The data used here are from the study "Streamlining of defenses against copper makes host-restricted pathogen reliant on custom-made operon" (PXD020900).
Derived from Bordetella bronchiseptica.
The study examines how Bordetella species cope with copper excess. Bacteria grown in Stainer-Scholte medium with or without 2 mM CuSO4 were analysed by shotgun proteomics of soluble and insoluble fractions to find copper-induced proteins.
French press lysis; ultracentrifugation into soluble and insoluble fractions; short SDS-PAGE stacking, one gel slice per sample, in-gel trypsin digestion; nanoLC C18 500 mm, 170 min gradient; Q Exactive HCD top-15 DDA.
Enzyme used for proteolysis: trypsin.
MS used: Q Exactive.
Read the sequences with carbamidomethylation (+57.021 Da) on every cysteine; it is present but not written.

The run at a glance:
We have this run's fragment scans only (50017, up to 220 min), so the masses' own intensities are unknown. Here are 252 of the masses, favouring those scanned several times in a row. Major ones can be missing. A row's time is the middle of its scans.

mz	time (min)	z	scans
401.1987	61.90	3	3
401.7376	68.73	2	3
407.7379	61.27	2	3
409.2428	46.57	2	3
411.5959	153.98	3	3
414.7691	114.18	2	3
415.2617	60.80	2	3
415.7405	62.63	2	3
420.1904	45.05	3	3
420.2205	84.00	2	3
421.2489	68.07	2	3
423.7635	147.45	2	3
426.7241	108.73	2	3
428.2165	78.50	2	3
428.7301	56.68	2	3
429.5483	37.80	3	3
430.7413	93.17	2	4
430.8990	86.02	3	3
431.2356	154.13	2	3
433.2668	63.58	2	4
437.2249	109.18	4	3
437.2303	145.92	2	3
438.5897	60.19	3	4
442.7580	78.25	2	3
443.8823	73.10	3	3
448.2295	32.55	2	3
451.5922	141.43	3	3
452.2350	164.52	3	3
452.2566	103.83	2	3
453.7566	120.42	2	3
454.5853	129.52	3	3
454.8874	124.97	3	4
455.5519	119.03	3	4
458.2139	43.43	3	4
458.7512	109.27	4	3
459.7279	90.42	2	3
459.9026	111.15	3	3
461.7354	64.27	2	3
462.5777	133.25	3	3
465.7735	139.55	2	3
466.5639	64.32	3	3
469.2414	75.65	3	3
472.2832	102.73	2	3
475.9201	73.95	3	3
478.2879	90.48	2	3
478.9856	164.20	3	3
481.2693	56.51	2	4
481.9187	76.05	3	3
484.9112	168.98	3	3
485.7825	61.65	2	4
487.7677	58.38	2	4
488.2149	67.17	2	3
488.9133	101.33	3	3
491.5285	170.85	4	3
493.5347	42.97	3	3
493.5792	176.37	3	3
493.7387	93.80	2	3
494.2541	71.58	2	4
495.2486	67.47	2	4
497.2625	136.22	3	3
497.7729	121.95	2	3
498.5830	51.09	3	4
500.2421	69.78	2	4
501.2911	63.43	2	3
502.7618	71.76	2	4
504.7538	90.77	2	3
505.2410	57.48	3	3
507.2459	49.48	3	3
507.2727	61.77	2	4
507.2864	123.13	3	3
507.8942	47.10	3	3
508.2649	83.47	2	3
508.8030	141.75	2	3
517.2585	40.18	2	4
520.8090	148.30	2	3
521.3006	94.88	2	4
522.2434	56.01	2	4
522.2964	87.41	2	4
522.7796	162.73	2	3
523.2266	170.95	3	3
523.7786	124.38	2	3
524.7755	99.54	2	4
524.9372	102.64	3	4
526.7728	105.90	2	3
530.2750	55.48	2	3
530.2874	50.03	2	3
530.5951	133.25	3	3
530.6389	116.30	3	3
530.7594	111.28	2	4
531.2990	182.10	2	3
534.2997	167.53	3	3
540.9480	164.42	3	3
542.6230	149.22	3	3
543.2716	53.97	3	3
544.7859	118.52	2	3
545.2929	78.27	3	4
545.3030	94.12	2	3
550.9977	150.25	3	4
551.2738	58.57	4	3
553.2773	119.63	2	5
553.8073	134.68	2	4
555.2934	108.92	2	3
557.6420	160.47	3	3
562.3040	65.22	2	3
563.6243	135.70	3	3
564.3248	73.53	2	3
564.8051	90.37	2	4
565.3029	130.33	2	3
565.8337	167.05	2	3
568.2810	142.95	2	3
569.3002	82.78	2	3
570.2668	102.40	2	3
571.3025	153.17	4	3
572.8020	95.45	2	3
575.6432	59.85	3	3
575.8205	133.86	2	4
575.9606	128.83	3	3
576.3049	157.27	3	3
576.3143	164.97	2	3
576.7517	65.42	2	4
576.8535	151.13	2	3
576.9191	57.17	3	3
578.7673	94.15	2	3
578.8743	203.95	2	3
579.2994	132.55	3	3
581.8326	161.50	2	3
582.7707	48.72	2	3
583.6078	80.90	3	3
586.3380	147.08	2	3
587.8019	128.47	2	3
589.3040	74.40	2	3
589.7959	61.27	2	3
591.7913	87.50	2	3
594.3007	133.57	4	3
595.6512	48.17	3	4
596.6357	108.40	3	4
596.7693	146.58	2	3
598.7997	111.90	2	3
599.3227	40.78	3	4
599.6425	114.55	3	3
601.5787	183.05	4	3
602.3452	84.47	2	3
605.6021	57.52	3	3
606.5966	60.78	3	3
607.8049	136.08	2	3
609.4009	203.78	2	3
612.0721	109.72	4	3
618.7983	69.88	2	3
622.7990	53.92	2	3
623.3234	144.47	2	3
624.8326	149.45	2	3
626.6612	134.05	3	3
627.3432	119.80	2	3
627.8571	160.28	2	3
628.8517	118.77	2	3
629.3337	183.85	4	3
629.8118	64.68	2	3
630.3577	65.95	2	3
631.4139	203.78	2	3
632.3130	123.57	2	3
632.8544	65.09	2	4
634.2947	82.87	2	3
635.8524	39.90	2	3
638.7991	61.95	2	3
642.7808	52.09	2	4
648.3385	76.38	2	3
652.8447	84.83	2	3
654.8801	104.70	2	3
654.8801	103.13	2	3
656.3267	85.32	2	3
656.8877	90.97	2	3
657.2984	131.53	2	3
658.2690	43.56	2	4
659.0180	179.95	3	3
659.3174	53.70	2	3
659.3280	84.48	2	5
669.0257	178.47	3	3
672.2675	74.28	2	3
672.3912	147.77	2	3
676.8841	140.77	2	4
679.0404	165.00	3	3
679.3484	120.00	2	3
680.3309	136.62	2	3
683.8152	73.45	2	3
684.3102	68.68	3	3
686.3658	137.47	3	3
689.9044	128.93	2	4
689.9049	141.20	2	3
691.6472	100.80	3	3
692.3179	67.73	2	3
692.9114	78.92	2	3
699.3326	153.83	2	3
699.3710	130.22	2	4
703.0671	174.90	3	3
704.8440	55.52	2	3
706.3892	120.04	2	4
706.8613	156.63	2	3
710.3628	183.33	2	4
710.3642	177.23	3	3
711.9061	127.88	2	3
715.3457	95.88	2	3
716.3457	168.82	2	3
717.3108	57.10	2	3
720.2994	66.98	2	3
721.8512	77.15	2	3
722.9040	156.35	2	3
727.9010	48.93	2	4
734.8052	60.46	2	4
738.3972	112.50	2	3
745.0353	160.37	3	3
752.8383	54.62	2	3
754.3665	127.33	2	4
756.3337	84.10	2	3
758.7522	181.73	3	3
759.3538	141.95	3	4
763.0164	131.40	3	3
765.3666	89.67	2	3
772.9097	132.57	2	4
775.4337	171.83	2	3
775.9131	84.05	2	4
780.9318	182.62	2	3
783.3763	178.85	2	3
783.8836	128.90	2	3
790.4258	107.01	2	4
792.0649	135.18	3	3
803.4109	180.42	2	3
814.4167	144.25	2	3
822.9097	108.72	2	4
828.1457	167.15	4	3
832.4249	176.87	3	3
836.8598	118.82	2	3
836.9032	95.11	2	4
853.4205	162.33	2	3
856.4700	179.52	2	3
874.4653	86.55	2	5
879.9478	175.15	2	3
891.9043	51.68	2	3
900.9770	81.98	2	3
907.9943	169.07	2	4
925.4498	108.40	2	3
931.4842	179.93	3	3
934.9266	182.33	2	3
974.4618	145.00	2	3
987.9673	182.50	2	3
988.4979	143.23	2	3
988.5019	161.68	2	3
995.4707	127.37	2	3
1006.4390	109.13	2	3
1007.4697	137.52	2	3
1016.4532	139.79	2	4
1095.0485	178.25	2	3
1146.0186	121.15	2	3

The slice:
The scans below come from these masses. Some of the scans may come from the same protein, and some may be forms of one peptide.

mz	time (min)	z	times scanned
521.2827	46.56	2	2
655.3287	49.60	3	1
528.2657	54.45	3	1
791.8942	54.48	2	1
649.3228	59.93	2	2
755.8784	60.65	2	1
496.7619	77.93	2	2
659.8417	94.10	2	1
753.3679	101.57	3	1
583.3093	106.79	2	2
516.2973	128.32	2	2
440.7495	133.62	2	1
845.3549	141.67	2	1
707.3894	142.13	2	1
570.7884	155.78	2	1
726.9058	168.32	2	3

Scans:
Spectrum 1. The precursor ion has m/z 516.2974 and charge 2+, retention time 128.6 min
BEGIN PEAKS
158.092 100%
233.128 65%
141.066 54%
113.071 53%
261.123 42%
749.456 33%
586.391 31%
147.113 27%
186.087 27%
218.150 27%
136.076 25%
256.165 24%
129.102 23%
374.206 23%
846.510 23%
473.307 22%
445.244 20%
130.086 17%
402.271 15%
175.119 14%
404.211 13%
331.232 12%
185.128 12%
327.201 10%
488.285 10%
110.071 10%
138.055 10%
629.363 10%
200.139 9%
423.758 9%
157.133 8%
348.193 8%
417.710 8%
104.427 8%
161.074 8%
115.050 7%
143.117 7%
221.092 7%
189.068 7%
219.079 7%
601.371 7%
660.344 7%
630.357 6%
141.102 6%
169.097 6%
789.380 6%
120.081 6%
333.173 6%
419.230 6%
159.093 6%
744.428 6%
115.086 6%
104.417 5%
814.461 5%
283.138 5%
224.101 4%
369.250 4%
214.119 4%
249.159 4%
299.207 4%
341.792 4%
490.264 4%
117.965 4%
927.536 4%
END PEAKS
Fragment matches:
- 129.102: y1-H2O
- 130.086: y1-NH3
- 136.076: Imm-Y
- 147.113: y1
- 158.092: a2
- 186.087: b2
- 200.139: y2-H2O
- 218.150: y2
- 256.165: internal-LAA
- 283.138: b3
- 327.201: internal-AALA
- 331.232: y3
- 348.193: internal-YLA
- 369.250: internal-LAAL
- 374.206: internal-PYL
- 402.271: y4
- 419.230: internal-YLAA
- 423.758: y8²⁺
- 445.244: internal-APYL
- 473.307: y5
- 586.391: y6
- 629.363: internal-PYLAAL
- 749.456: y7
- 846.510: y8
Putative peptide: NAPYLAALAK (firm)

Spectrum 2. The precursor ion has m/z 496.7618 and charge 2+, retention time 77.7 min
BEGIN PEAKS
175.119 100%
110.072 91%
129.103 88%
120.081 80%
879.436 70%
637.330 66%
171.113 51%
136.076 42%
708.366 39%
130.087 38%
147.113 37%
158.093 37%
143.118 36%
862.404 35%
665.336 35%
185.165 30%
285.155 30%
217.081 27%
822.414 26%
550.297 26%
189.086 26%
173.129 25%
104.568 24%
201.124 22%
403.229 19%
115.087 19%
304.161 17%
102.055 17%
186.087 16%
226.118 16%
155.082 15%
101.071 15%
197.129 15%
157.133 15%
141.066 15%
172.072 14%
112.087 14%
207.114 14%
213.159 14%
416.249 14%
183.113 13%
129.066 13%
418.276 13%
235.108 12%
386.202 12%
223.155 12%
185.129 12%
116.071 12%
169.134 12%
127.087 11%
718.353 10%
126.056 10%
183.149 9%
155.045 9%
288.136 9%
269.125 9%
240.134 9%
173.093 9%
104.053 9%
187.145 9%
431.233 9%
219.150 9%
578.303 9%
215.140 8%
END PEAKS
Fragment matches:
- 102.055: Imm-E
- 112.087: Imm-R-NH3
- 120.081: Imm-F
- 143.118: a2
- 158.093: y1-NH3
- 171.113: b2
- 172.072: internal-GN
- 175.119: y1
- 186.087: internal-NA
- 207.114: internal-SF-CO
- 235.108: internal-SF
- 285.155: b3
- 304.161: y2
- 386.202: y3-NH3
- 403.229: y3
- 550.297: y4
- 637.330: y5
- 708.366: y6
- 822.414: y7
- 862.404: y8-NH3
- 879.436: y8
Putative peptide: LGNASFVER (firm)

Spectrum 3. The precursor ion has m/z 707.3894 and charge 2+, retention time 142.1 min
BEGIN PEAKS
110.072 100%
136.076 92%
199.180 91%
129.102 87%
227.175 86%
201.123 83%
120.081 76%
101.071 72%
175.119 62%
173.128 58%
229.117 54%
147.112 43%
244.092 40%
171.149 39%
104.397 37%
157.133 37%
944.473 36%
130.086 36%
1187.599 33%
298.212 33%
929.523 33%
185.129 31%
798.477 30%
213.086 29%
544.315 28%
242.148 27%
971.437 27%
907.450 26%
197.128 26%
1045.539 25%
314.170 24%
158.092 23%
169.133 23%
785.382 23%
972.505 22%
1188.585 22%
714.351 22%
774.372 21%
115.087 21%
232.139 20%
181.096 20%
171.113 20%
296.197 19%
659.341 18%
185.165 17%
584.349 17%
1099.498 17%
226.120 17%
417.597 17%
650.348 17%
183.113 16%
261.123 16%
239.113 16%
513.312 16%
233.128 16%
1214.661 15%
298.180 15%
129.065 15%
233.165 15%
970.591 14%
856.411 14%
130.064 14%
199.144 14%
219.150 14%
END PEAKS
Fragment matches:
- 158.092: y1-NH3
- 175.119: y1
- 199.180: a2
- 227.175: b2
- 232.139: y2
- 242.148: internal-AIG
- 244.092: internal-DGA
- 298.212: b3
- 544.315: y6
- 659.341: y7
- 774.372: y8
- 944.473: y10
- 1045.539: y11
- 1187.599: y13
Putative peptide: IIAATGLDDGAAIGR (firm)

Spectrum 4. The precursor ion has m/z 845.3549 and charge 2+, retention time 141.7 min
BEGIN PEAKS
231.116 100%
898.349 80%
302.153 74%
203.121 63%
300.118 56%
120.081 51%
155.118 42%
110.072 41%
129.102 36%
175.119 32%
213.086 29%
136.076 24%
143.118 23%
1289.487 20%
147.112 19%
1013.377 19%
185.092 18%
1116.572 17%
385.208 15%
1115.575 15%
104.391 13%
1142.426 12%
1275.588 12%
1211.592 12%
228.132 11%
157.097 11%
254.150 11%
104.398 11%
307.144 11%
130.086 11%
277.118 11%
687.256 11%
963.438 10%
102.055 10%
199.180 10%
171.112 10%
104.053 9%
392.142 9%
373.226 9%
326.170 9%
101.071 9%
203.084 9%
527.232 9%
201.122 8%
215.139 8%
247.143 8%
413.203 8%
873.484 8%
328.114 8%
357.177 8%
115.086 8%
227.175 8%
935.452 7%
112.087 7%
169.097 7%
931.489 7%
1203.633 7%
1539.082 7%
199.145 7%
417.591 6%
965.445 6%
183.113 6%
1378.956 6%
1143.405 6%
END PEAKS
Fragment matches:
- 102.055: Imm-E
- 104.053: Imm-M
- 120.081: Imm-F
- 129.102: y1-H2O
- 130.086: y1-NH3
- 136.076: Imm-Y
- 143.118: internal-AV-CO
- 147.112: y1
- 171.112: internal-AV
- 185.092: internal-DP-CO
- 203.084: internal-MA
- 203.121: a2
- 213.086: internal-DP
- 231.116: b2
- 247.143: internal-VF
- 277.118: internal-FE
- 302.153: b3
- 307.144: y2
- 392.142: internal-FED
- 527.232: y4
- 687.256: y5
- 898.349: y7
- 1013.377: y8
- 1142.426: y9
- 1289.487: y10
Putative peptide: VMAVFEDPNCGYCK (firm)

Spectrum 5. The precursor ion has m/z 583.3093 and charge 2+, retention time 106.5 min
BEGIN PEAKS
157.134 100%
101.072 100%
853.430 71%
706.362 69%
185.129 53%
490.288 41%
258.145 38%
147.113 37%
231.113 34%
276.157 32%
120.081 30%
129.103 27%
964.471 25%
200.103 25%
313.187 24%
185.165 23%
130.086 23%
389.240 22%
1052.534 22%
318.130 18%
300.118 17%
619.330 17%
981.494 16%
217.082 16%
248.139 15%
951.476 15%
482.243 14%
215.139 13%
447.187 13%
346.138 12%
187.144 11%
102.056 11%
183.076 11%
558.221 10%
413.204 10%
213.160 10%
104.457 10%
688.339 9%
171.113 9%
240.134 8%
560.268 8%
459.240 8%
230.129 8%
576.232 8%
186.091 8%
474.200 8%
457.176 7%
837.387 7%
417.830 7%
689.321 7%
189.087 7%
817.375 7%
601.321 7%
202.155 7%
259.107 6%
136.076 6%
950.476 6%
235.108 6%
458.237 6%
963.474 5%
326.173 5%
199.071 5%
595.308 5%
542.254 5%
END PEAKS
Fragment matches:
- 101.072: Imm-Q
- 102.056: Imm-E
- 120.081: Imm-F
- 129.103: y1-H2O
- 130.086: y1-NH3
- 147.113: y1
- 157.134: a2
- 185.129: b2
- 187.144: internal-TL-CO
- 189.087: internal-SE-CO
- 199.071: internal-SE-H2O
- 200.103: internal-AQ
- 215.139: internal-TL
- 217.082: internal-SE
- 235.108: internal-FS
- 258.145: y2-H2O
- 276.157: y2
- 300.118: internal-SET-H2O
- 313.187: b3
- 318.130: internal-SET
- 389.240: y3
- 482.243: y8-H2O²⁺
- 490.288: y4
- 601.321: y5-H2O
- 619.330: y5
- 706.362: y6
- 853.430: y7
- 963.474: y8-H2O
- 964.471: y8-NH3
- 981.494: y8
- 1052.534: y9
Putative peptide: LAQFSETLEK (firm)

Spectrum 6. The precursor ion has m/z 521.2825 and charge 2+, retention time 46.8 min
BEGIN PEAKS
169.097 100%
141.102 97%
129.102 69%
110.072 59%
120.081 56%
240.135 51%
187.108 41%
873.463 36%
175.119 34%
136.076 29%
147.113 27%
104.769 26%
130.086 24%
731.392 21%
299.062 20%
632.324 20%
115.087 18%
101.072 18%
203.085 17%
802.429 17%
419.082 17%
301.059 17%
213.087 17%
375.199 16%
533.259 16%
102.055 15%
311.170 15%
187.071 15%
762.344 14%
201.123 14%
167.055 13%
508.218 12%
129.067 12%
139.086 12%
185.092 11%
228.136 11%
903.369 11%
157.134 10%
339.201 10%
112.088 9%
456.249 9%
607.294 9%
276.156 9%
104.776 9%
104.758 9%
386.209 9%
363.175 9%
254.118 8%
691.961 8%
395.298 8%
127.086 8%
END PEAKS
Fragment matches:
- 101.072: Imm-Q
- 102.055: Imm-E
- 129.102: y1-H2O
- 130.086: y1-NH3
- 141.102: a2
- 147.113: y1
- 169.097: b2
- 240.135: b3
- 276.156: y2
- 311.170: b4
- 339.201: internal-PAAV
- 533.259: y4
- 632.324: y5
- 731.392: y6
- 802.429: y7
- 873.463: y8
Putative peptide: APAAVVEQEK (firm)

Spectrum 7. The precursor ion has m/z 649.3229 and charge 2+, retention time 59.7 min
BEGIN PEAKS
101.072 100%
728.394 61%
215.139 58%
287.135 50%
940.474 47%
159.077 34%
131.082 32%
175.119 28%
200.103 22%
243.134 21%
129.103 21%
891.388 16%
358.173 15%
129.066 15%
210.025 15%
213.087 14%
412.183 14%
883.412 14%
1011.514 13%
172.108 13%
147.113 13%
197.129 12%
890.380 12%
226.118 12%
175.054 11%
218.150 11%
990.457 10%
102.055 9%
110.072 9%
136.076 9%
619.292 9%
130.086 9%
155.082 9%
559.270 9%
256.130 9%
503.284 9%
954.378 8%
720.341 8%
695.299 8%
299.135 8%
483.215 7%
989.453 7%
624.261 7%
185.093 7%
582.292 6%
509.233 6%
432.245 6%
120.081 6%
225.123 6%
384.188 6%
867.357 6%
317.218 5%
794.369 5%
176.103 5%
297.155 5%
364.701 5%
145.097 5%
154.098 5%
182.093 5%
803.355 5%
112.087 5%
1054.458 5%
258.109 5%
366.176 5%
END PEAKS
Fragment matches:
- 101.072: Imm-Q
- 129.103: y1-H2O
- 130.086: y1-NH3
- 131.082: a2
- 147.113: y1
- 159.077: b2
- 258.109: internal-ADA
- 287.135: b3
- 297.155: internal-QAP
- 317.218: y3
- 358.173: b4
- 364.701: y7²⁺
- 412.183: internal-QAPD
- 432.245: y4
- 503.284: y5
- 509.233: internal-PDPQA
- 582.292: internal-PQADAV
- 624.261: internal-PDPQAD
- 728.394: y7
- 940.474: y9
- 1011.514: y10
Putative peptide: SAQAPDPQADAVK (firm)

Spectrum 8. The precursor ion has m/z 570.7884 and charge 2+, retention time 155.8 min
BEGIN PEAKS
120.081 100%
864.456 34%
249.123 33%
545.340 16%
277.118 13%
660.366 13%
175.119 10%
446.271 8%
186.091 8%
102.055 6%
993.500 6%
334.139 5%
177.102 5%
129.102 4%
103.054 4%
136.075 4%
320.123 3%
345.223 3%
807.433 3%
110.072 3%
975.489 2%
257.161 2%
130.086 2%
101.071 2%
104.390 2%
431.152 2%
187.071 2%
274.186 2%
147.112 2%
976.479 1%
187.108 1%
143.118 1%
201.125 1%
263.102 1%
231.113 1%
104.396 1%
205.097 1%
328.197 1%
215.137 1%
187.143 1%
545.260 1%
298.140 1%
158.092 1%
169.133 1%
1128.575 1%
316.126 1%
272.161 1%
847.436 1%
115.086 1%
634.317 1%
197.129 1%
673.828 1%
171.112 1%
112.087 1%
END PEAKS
Fragment matches:
- 102.055: Imm-E
- 112.087: Imm-R-NH3
- 120.081: Imm-F
- 143.118: internal-AV-CO
- 158.092: y1-NH3
- 171.112: internal-AV
- 175.119: y1
- 177.102: internal-GF-CO
- 187.071: internal-EG
- 201.125: internal-VT
- 205.097: internal-GF
- 249.123: a2
- 257.161: y2-NH3
- 263.102: internal-FD
- 272.161: internal-VTA
- 274.186: y2
- 277.118: b2
- 316.126: b3-H2O
- 320.123: internal-GFD
- 328.197: y3-NH3
- 334.139: b3
- 345.223: y3
- 446.271: y4
- 545.340: y5
- 660.366: y6
- 807.433: y7
- 847.436: y8-NH3
- 864.456: y8
- 975.489: y9-H2O
- 976.479: y9-NH3
- 993.500: y9
Putative peptide: FEGFDVTAVR (firm)

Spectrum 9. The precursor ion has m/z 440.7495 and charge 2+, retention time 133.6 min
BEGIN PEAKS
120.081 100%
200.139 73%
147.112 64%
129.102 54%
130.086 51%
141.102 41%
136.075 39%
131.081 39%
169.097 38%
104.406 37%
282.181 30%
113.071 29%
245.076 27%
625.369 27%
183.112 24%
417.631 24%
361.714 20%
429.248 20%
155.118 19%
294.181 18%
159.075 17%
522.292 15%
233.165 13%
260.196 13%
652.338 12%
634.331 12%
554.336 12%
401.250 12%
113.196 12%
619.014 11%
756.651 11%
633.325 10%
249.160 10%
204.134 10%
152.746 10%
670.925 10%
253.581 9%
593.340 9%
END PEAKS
Fragment matches:
- 120.081: Imm-F
- 129.102: y1-H2O
- 130.086: y1-NH3
- 131.081: a2
- 147.112: y1
- 159.075: b2
- 282.181: internal-PAI
- 294.181: y2
- 361.714: y6²⁺
- 429.248: internal-PAIF
- 554.336: y4
- 625.369: y5
Putative peptide: GTPAIFFK (firm)

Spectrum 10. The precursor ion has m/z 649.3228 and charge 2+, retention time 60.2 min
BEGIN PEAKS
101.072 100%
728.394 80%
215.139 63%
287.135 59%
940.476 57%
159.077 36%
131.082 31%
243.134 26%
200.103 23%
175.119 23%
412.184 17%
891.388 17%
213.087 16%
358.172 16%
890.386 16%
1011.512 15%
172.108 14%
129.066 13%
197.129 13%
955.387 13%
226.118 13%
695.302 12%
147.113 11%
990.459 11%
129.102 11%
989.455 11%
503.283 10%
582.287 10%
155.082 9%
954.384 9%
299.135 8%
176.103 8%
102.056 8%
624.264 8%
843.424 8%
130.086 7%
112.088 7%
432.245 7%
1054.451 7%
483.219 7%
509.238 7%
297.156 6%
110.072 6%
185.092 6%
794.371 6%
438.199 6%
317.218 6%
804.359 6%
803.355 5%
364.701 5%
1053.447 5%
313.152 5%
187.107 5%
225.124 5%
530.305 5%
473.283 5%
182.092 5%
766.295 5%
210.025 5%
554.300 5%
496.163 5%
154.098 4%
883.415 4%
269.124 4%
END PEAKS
The same precursor as scan 7. Shared peaks include that scan's y1, y3, y4, y5, y7, y7²⁺, y9 and y10.
Fragment matches:
- 101.072: Imm-Q
- 129.102: y1-H2O
- 130.086: y1-NH3
- 131.082: a2
- 147.113: y1
- 159.077: b2
- 269.124: b3-H2O
- 287.135: b3
- 297.156: internal-QAP
- 317.218: y3
- 358.172: b4
- 364.701: y7²⁺
- 412.184: internal-QAPD
- 432.245: y4
- 438.199: b5-NH3
- 483.219: internal-PQADA
- 503.283: y5
- 509.238: internal-PDPQA
- 582.287: internal-PQADAV
- 624.264: internal-PDPQAD
- 728.394: y7
- 843.424: y8
- 940.476: y9
- 1011.512: y10
Putative peptide: SAQAPDPQADAVK (firm)

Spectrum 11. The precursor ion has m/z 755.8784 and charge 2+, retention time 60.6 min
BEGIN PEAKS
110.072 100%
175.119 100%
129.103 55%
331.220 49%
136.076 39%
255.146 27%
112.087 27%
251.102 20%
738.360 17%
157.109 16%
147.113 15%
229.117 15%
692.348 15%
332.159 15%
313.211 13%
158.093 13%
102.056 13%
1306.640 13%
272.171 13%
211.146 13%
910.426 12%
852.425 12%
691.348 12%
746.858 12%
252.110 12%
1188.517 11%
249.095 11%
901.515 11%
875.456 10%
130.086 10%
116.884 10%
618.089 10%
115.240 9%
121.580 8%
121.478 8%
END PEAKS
Fragment matches: -
Putative peptide: unassigned

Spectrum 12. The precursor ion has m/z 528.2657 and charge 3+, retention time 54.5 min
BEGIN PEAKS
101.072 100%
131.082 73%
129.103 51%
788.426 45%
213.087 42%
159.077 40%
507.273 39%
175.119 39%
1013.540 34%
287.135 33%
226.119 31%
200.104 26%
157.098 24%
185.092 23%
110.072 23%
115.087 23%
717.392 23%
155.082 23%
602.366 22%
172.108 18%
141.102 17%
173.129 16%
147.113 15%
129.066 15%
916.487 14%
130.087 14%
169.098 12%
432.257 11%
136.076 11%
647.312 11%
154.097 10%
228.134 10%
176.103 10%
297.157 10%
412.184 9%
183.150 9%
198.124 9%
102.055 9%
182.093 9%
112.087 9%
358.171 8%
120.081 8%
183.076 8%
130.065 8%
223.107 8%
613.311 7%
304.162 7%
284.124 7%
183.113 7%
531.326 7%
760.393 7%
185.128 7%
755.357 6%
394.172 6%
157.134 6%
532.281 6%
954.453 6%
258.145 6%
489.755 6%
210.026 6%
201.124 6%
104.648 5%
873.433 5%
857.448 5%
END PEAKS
Against scan 7, this peptide measures about 285.14 Da heavier. Shared peaks include that scan's b2, b3 and b4. Moved by the same mass: that scan's y1 to 432.257 (y3 here), y3 to 602.366 (y5 here), y4 to 717.392 (y6 here), y5 to 788.426 (y7 here), y7 to 1013.540 (y9 here).
Fragment matches:
- 101.072: Imm-Q
- 102.055: Imm-E
- 112.087: Imm-R-NH3
- 131.082: a2
- 159.077: b2
- 175.119: y1
- 284.124: internal-APD
- 287.135: b3
- 297.157: internal-QAP
- 304.162: y2
- 358.171: b4
- 412.184: internal-QAPD
- 432.257: y3
- 507.273: y9²⁺
- 531.326: y4
- 602.366: y5
- 613.311: y11²⁺
- 717.392: y6
- 788.426: y7
- 916.487: y8
- 1013.540: y9
Putative peptide: SAQAPDPQADAVKER (firm)

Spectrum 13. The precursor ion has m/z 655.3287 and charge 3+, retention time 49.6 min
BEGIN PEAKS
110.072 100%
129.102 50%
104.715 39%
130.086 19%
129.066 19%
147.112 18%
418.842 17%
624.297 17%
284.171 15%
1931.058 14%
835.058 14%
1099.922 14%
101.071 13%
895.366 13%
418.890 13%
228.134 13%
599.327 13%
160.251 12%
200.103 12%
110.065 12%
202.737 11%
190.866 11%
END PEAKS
Fragment matches: -
Putative peptide: unassigned

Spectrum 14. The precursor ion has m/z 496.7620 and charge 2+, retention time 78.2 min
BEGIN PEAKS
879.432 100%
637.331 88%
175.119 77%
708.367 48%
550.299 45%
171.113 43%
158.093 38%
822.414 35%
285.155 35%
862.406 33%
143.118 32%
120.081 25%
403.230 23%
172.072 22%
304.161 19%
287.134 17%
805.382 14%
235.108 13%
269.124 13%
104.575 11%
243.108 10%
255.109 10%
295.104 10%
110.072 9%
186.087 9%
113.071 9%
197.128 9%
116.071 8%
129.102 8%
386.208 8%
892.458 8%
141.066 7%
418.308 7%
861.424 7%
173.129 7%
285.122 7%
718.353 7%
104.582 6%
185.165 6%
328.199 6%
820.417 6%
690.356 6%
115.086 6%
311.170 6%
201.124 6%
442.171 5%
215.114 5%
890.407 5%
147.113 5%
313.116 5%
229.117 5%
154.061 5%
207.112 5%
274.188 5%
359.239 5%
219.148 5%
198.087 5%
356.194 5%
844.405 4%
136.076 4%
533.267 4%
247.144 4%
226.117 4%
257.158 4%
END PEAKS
The same precursor as scan 2. Recurring here: scan 2's y1, y2, y3, y4, y5, y6, y7 and y8.
Fragment matches:
- 120.081: Imm-F
- 143.118: a2
- 158.093: y1-NH3
- 171.113: b2
- 172.072: internal-GN
- 175.119: y1
- 186.087: internal-NA
- 201.124: internal-VE-CO
- 207.112: internal-SF-CO
- 219.148: internal-FV-CO
- 229.117: internal-VE
- 235.108: internal-SF
- 243.108: internal-GNA
- 247.144: internal-FV
- 257.158: a3
- 285.155: b3
- 287.134: y2-NH3
- 304.161: y2
- 328.199: a4
- 356.194: b4
- 403.230: y3
- 533.267: y4-NH3
- 550.299: y4
- 637.331: y5
- 690.356: y6-H2O
- 708.367: y6
- 805.382: y7-NH3
- 822.414: y7
- 861.424: y8-H2O
- 862.406: y8-NH3
- 879.432: y8
Putative peptide: LGNASFVER (firm)

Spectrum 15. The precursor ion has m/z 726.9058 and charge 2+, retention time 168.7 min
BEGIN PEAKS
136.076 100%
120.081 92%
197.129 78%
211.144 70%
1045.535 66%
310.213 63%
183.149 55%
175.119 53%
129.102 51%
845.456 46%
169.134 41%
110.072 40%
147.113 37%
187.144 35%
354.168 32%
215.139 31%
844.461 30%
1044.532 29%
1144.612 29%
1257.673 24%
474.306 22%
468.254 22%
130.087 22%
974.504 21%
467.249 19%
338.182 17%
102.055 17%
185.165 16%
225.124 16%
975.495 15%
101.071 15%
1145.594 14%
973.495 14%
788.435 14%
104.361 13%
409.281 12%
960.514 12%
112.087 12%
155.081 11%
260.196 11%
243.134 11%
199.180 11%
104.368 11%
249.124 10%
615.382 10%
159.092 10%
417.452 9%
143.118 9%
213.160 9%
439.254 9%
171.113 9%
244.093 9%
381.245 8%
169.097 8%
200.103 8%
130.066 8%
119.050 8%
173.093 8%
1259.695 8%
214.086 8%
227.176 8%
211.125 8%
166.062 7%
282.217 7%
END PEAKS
Fragment matches:
- 102.055: Imm-E
- 112.087: Imm-R-NH3
- 169.134: a2
- 175.119: y1
- 197.129: b2
- 282.217: a3
- 310.213: b3
- 409.281: b4
- 474.306: y4
- 844.461: y8
- 973.495: y9
- 1044.532: y10
Putative peptide: VPLVAEGPTDVLSR (firm)

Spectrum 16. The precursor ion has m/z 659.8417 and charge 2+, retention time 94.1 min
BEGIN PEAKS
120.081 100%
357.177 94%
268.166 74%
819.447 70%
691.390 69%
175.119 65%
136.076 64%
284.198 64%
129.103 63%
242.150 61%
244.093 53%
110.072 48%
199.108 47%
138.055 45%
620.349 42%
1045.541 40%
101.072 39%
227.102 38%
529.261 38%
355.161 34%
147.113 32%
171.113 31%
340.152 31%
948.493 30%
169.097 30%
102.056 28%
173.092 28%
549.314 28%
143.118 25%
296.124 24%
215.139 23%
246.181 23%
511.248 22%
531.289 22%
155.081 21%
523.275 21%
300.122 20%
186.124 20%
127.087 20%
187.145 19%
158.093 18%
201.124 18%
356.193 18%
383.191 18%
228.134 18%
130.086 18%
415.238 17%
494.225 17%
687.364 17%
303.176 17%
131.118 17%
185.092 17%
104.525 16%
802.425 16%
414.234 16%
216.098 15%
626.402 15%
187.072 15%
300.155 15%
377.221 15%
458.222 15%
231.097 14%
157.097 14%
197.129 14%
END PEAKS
Fragment matches:
- 101.072: Imm-Q
- 102.056: Imm-E
- 120.081: Imm-F
- 158.093: y1-NH3
- 169.097: b2-H2O
- 175.119: y1
- 303.176: y2
- 355.161: internal-PEQ
- 523.275: y9²⁺
- 549.314: y4
- 620.349: y5
- 691.390: y6
- 802.425: y7-NH3
- 819.447: y7
- 948.493: y8
- 1045.541: y9
Putative peptide: VSSPEQAAFVQR (firm)

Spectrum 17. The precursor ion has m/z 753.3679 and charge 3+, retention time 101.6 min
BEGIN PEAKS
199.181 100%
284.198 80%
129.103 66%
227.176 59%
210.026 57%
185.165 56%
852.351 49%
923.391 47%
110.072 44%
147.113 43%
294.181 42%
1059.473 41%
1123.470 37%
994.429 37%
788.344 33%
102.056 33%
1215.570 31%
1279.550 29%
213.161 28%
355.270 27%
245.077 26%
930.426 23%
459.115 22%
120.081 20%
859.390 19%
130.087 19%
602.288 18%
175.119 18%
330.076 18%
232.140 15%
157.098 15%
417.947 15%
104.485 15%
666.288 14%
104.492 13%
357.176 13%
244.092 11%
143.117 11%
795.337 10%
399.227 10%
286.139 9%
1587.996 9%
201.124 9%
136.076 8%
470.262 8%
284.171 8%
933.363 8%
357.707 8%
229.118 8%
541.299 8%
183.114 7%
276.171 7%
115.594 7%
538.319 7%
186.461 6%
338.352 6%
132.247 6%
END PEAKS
Fragment matches: -
Putative peptide: no peptide assigned
Some peaks fit a peptide that may have been co-isolated: LIGVEAAGEGM(+15.99)ETGR, charge 2, m/z 753.37; its peaks: y1 175.119, b2 227.176, y2 232.140, b3 284.198, y6 666.288, y8 852.351, y9 923.391, y10 994.429, y11 1123.470, y13 1279.550

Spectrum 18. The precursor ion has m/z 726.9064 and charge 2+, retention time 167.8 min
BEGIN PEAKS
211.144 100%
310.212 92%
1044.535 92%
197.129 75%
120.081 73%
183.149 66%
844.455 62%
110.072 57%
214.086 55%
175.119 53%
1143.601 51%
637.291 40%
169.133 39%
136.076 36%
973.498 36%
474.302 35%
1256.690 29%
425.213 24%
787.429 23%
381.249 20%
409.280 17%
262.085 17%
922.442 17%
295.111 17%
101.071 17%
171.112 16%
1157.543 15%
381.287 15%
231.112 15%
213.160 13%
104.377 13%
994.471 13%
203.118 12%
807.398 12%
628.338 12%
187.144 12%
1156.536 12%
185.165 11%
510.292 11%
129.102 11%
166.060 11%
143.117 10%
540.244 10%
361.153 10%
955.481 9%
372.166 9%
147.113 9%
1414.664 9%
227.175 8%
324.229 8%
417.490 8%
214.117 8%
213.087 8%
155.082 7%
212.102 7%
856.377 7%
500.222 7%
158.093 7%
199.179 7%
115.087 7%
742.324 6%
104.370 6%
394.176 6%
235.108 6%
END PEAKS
Same precursor as scan 15. Recurring here: that scan's b2, b3, b4, y1, y4, y8, y9 and y10.
Fragment matches:
- 143.117: internal-VA-CO
- 155.082: internal-GP
- 158.093: y1-NH3
- 169.133: a2
- 171.112: internal-VA
- 175.119: y1
- 183.149: internal-PL-CO
- 185.165: internal-LV-CO
- 197.129: b2
- 211.144: internal-PL
- 213.160: internal-LV
- 310.212: b3
- 381.249: internal-PLVA
- 381.287: a4
- 409.280: b4
- 474.302: y4
- 510.292: internal-PLVAE
- 787.429: y7
- 844.455: y8
- 955.481: y9-H2O
- 973.498: y9
- 1044.535: y10
- 1143.601: y11
- 1256.690: y12
Putative peptide: VPLVAEGPTDVLSR (firm)

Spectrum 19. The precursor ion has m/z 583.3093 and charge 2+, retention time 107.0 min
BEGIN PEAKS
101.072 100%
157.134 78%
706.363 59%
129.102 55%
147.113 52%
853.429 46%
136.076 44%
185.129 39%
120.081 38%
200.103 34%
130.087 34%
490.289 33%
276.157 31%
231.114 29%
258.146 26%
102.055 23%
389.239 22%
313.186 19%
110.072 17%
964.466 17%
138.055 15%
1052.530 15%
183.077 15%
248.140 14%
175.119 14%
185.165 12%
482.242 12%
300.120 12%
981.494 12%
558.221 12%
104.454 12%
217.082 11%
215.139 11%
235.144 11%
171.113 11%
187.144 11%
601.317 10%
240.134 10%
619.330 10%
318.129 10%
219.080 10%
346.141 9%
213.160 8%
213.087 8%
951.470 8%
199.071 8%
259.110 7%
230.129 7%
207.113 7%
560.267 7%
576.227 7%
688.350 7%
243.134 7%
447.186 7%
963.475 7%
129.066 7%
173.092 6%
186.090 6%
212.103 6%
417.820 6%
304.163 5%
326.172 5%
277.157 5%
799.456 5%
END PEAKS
The same precursor as scan 5. Shared peaks include that scan's y2, y3, y4, y5, y6, y7, y8 and y9.
Fragment matches:
- 101.072: Imm-Q
- 102.055: Imm-E
- 120.081: Imm-F
- 129.102: y1-H2O
- 130.087: y1-NH3
- 147.113: y1
- 157.134: a2
- 185.129: b2
- 187.144: internal-TL-CO
- 199.071: internal-SE-H2O
- 200.103: internal-AQ
- 215.139: internal-TL
- 217.082: internal-SE
- 243.134: internal-LE
- 258.146: y2-H2O
- 276.157: y2
- 300.120: internal-SET-H2O
- 313.186: b3
- 318.129: internal-SET
- 389.239: y3
- 482.242: y8-H2O²⁺
- 490.289: y4
- 601.317: y5-H2O
- 619.330: y5
- 688.350: y6-H2O
- 706.363: y6
- 853.429: y7
- 963.475: y8-H2O
- 964.466: y8-NH3
- 981.494: y8
- 1052.530: y9
Putative peptide: LAQFSETLEK (firm)

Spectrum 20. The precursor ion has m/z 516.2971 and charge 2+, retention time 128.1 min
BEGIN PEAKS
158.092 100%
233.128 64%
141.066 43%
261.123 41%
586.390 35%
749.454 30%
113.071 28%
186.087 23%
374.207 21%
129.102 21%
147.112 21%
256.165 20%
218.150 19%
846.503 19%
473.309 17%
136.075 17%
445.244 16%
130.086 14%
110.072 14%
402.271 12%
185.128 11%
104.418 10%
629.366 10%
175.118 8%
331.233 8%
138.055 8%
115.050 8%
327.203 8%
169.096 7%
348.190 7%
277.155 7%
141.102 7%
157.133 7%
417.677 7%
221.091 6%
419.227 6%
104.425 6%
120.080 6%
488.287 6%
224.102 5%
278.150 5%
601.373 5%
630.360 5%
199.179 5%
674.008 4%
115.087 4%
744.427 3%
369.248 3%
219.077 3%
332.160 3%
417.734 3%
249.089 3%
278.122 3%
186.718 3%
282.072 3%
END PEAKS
The same precursor as scan 1. The peaks in common include scan 1's y1, y2, y3, y4, y5, y6, y7 and y8.
Fragment matches:
- 129.102: y1-H2O
- 130.086: y1-NH3
- 136.075: Imm-Y
- 141.102: internal-AP-CO
- 147.112: y1
- 157.133: internal-LA-CO
- 158.092: a2
- 169.096: internal-AP
- 185.128: internal-LA
- 186.087: b2
- 218.150: y2
- 233.128: internal-PY-CO
- 256.165: internal-LAA
- 261.123: internal-PY
- 277.155: internal-YL
- 327.203: internal-AALA
- 331.233: y3
- 332.160: internal-APY
- 348.190: internal-YLA
- 369.248: internal-LAAL
- 374.207: internal-PYL
- 402.271: y4
- 419.227: internal-YLAA
- 445.244: internal-APYL
- 473.309: y5
- 586.390: y6
- 629.366: internal-PYLAAL
- 749.454: y7
- 846.503: y8
Putative peptide: NAPYLAALAK (firm)

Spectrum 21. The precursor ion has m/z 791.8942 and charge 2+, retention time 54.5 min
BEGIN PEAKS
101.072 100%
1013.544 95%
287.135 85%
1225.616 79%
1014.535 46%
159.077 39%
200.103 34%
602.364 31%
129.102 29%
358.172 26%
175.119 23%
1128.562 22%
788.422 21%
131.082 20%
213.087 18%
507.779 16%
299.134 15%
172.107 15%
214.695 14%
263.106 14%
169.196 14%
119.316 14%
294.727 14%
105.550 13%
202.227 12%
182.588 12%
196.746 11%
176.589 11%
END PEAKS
Same neutral mass as scan 12, at another charge and at about the same time. The peaks in common include scan 12's b2, b3, b4, y1, y5, y7 and y9.
Fragment matches:
- 101.072: Imm-Q
- 131.082: a2
- 159.077: b2
- 172.107: internal-AQ-CO
- 175.119: y1
- 200.103: internal-AQ
- 213.087: internal-PD
- 287.135: b3
- 358.172: b4
- 602.364: y5
- 788.422: y7
- 1013.544: y9
- 1128.562: y10
- 1225.616: y11
Putative peptide: SAQAPDPQADAVKER (firm)

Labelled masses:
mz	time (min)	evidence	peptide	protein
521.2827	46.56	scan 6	APAAVVEQEK	valS
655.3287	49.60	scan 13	unknown	-
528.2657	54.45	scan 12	SAQAPDPQADAVKER	dsbC
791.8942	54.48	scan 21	SAQAPDPQADAVKER	dsbC
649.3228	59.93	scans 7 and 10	SAQAPDPQADAVK	dsbC
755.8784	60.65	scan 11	unknown	-
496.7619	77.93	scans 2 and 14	LGNASFVER	valS
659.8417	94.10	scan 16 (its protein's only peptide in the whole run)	VSSPEQAAFVQR	ABC transporter, substrate-binding protein, family 7 (A0ABR4R8C8) (rests on one peptide)
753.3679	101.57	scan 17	unknown	-
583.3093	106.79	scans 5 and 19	LAQFSETLEK	valS
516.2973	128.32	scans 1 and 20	NAPYLAALAK	valS
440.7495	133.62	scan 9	GTPAIFFK	dsbC
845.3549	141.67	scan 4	VMAVFEDPNCGYCK	dsbC
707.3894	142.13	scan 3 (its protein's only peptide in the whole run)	IIAATGLDDGAAIGR	HD domain protein (A0ABR4RDZ4) (rests on one peptide)
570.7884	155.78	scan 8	FEGFDVTAVR	dsbC
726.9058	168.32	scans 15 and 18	VPLVAEGPTDVLSR	valS

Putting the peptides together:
- Scans 1, 2, 5, 6, 14, 15, 18, 19 and 20: 5 peptides of Valine--tRNA ligase (valS, Q7WHM6). These scans cover residues 839-862, 920-938 and 941-950 of its 960 residues.
- Scans 4, 7, 8, 9, 10, 12 and 21: 5 peptides of Probable thiol:disulfide interchange protein DsbC (dsbC, Q7WEL4). These scans cover residues 66-80, 85-94, 165-178 and 254-261 of its 279 residues.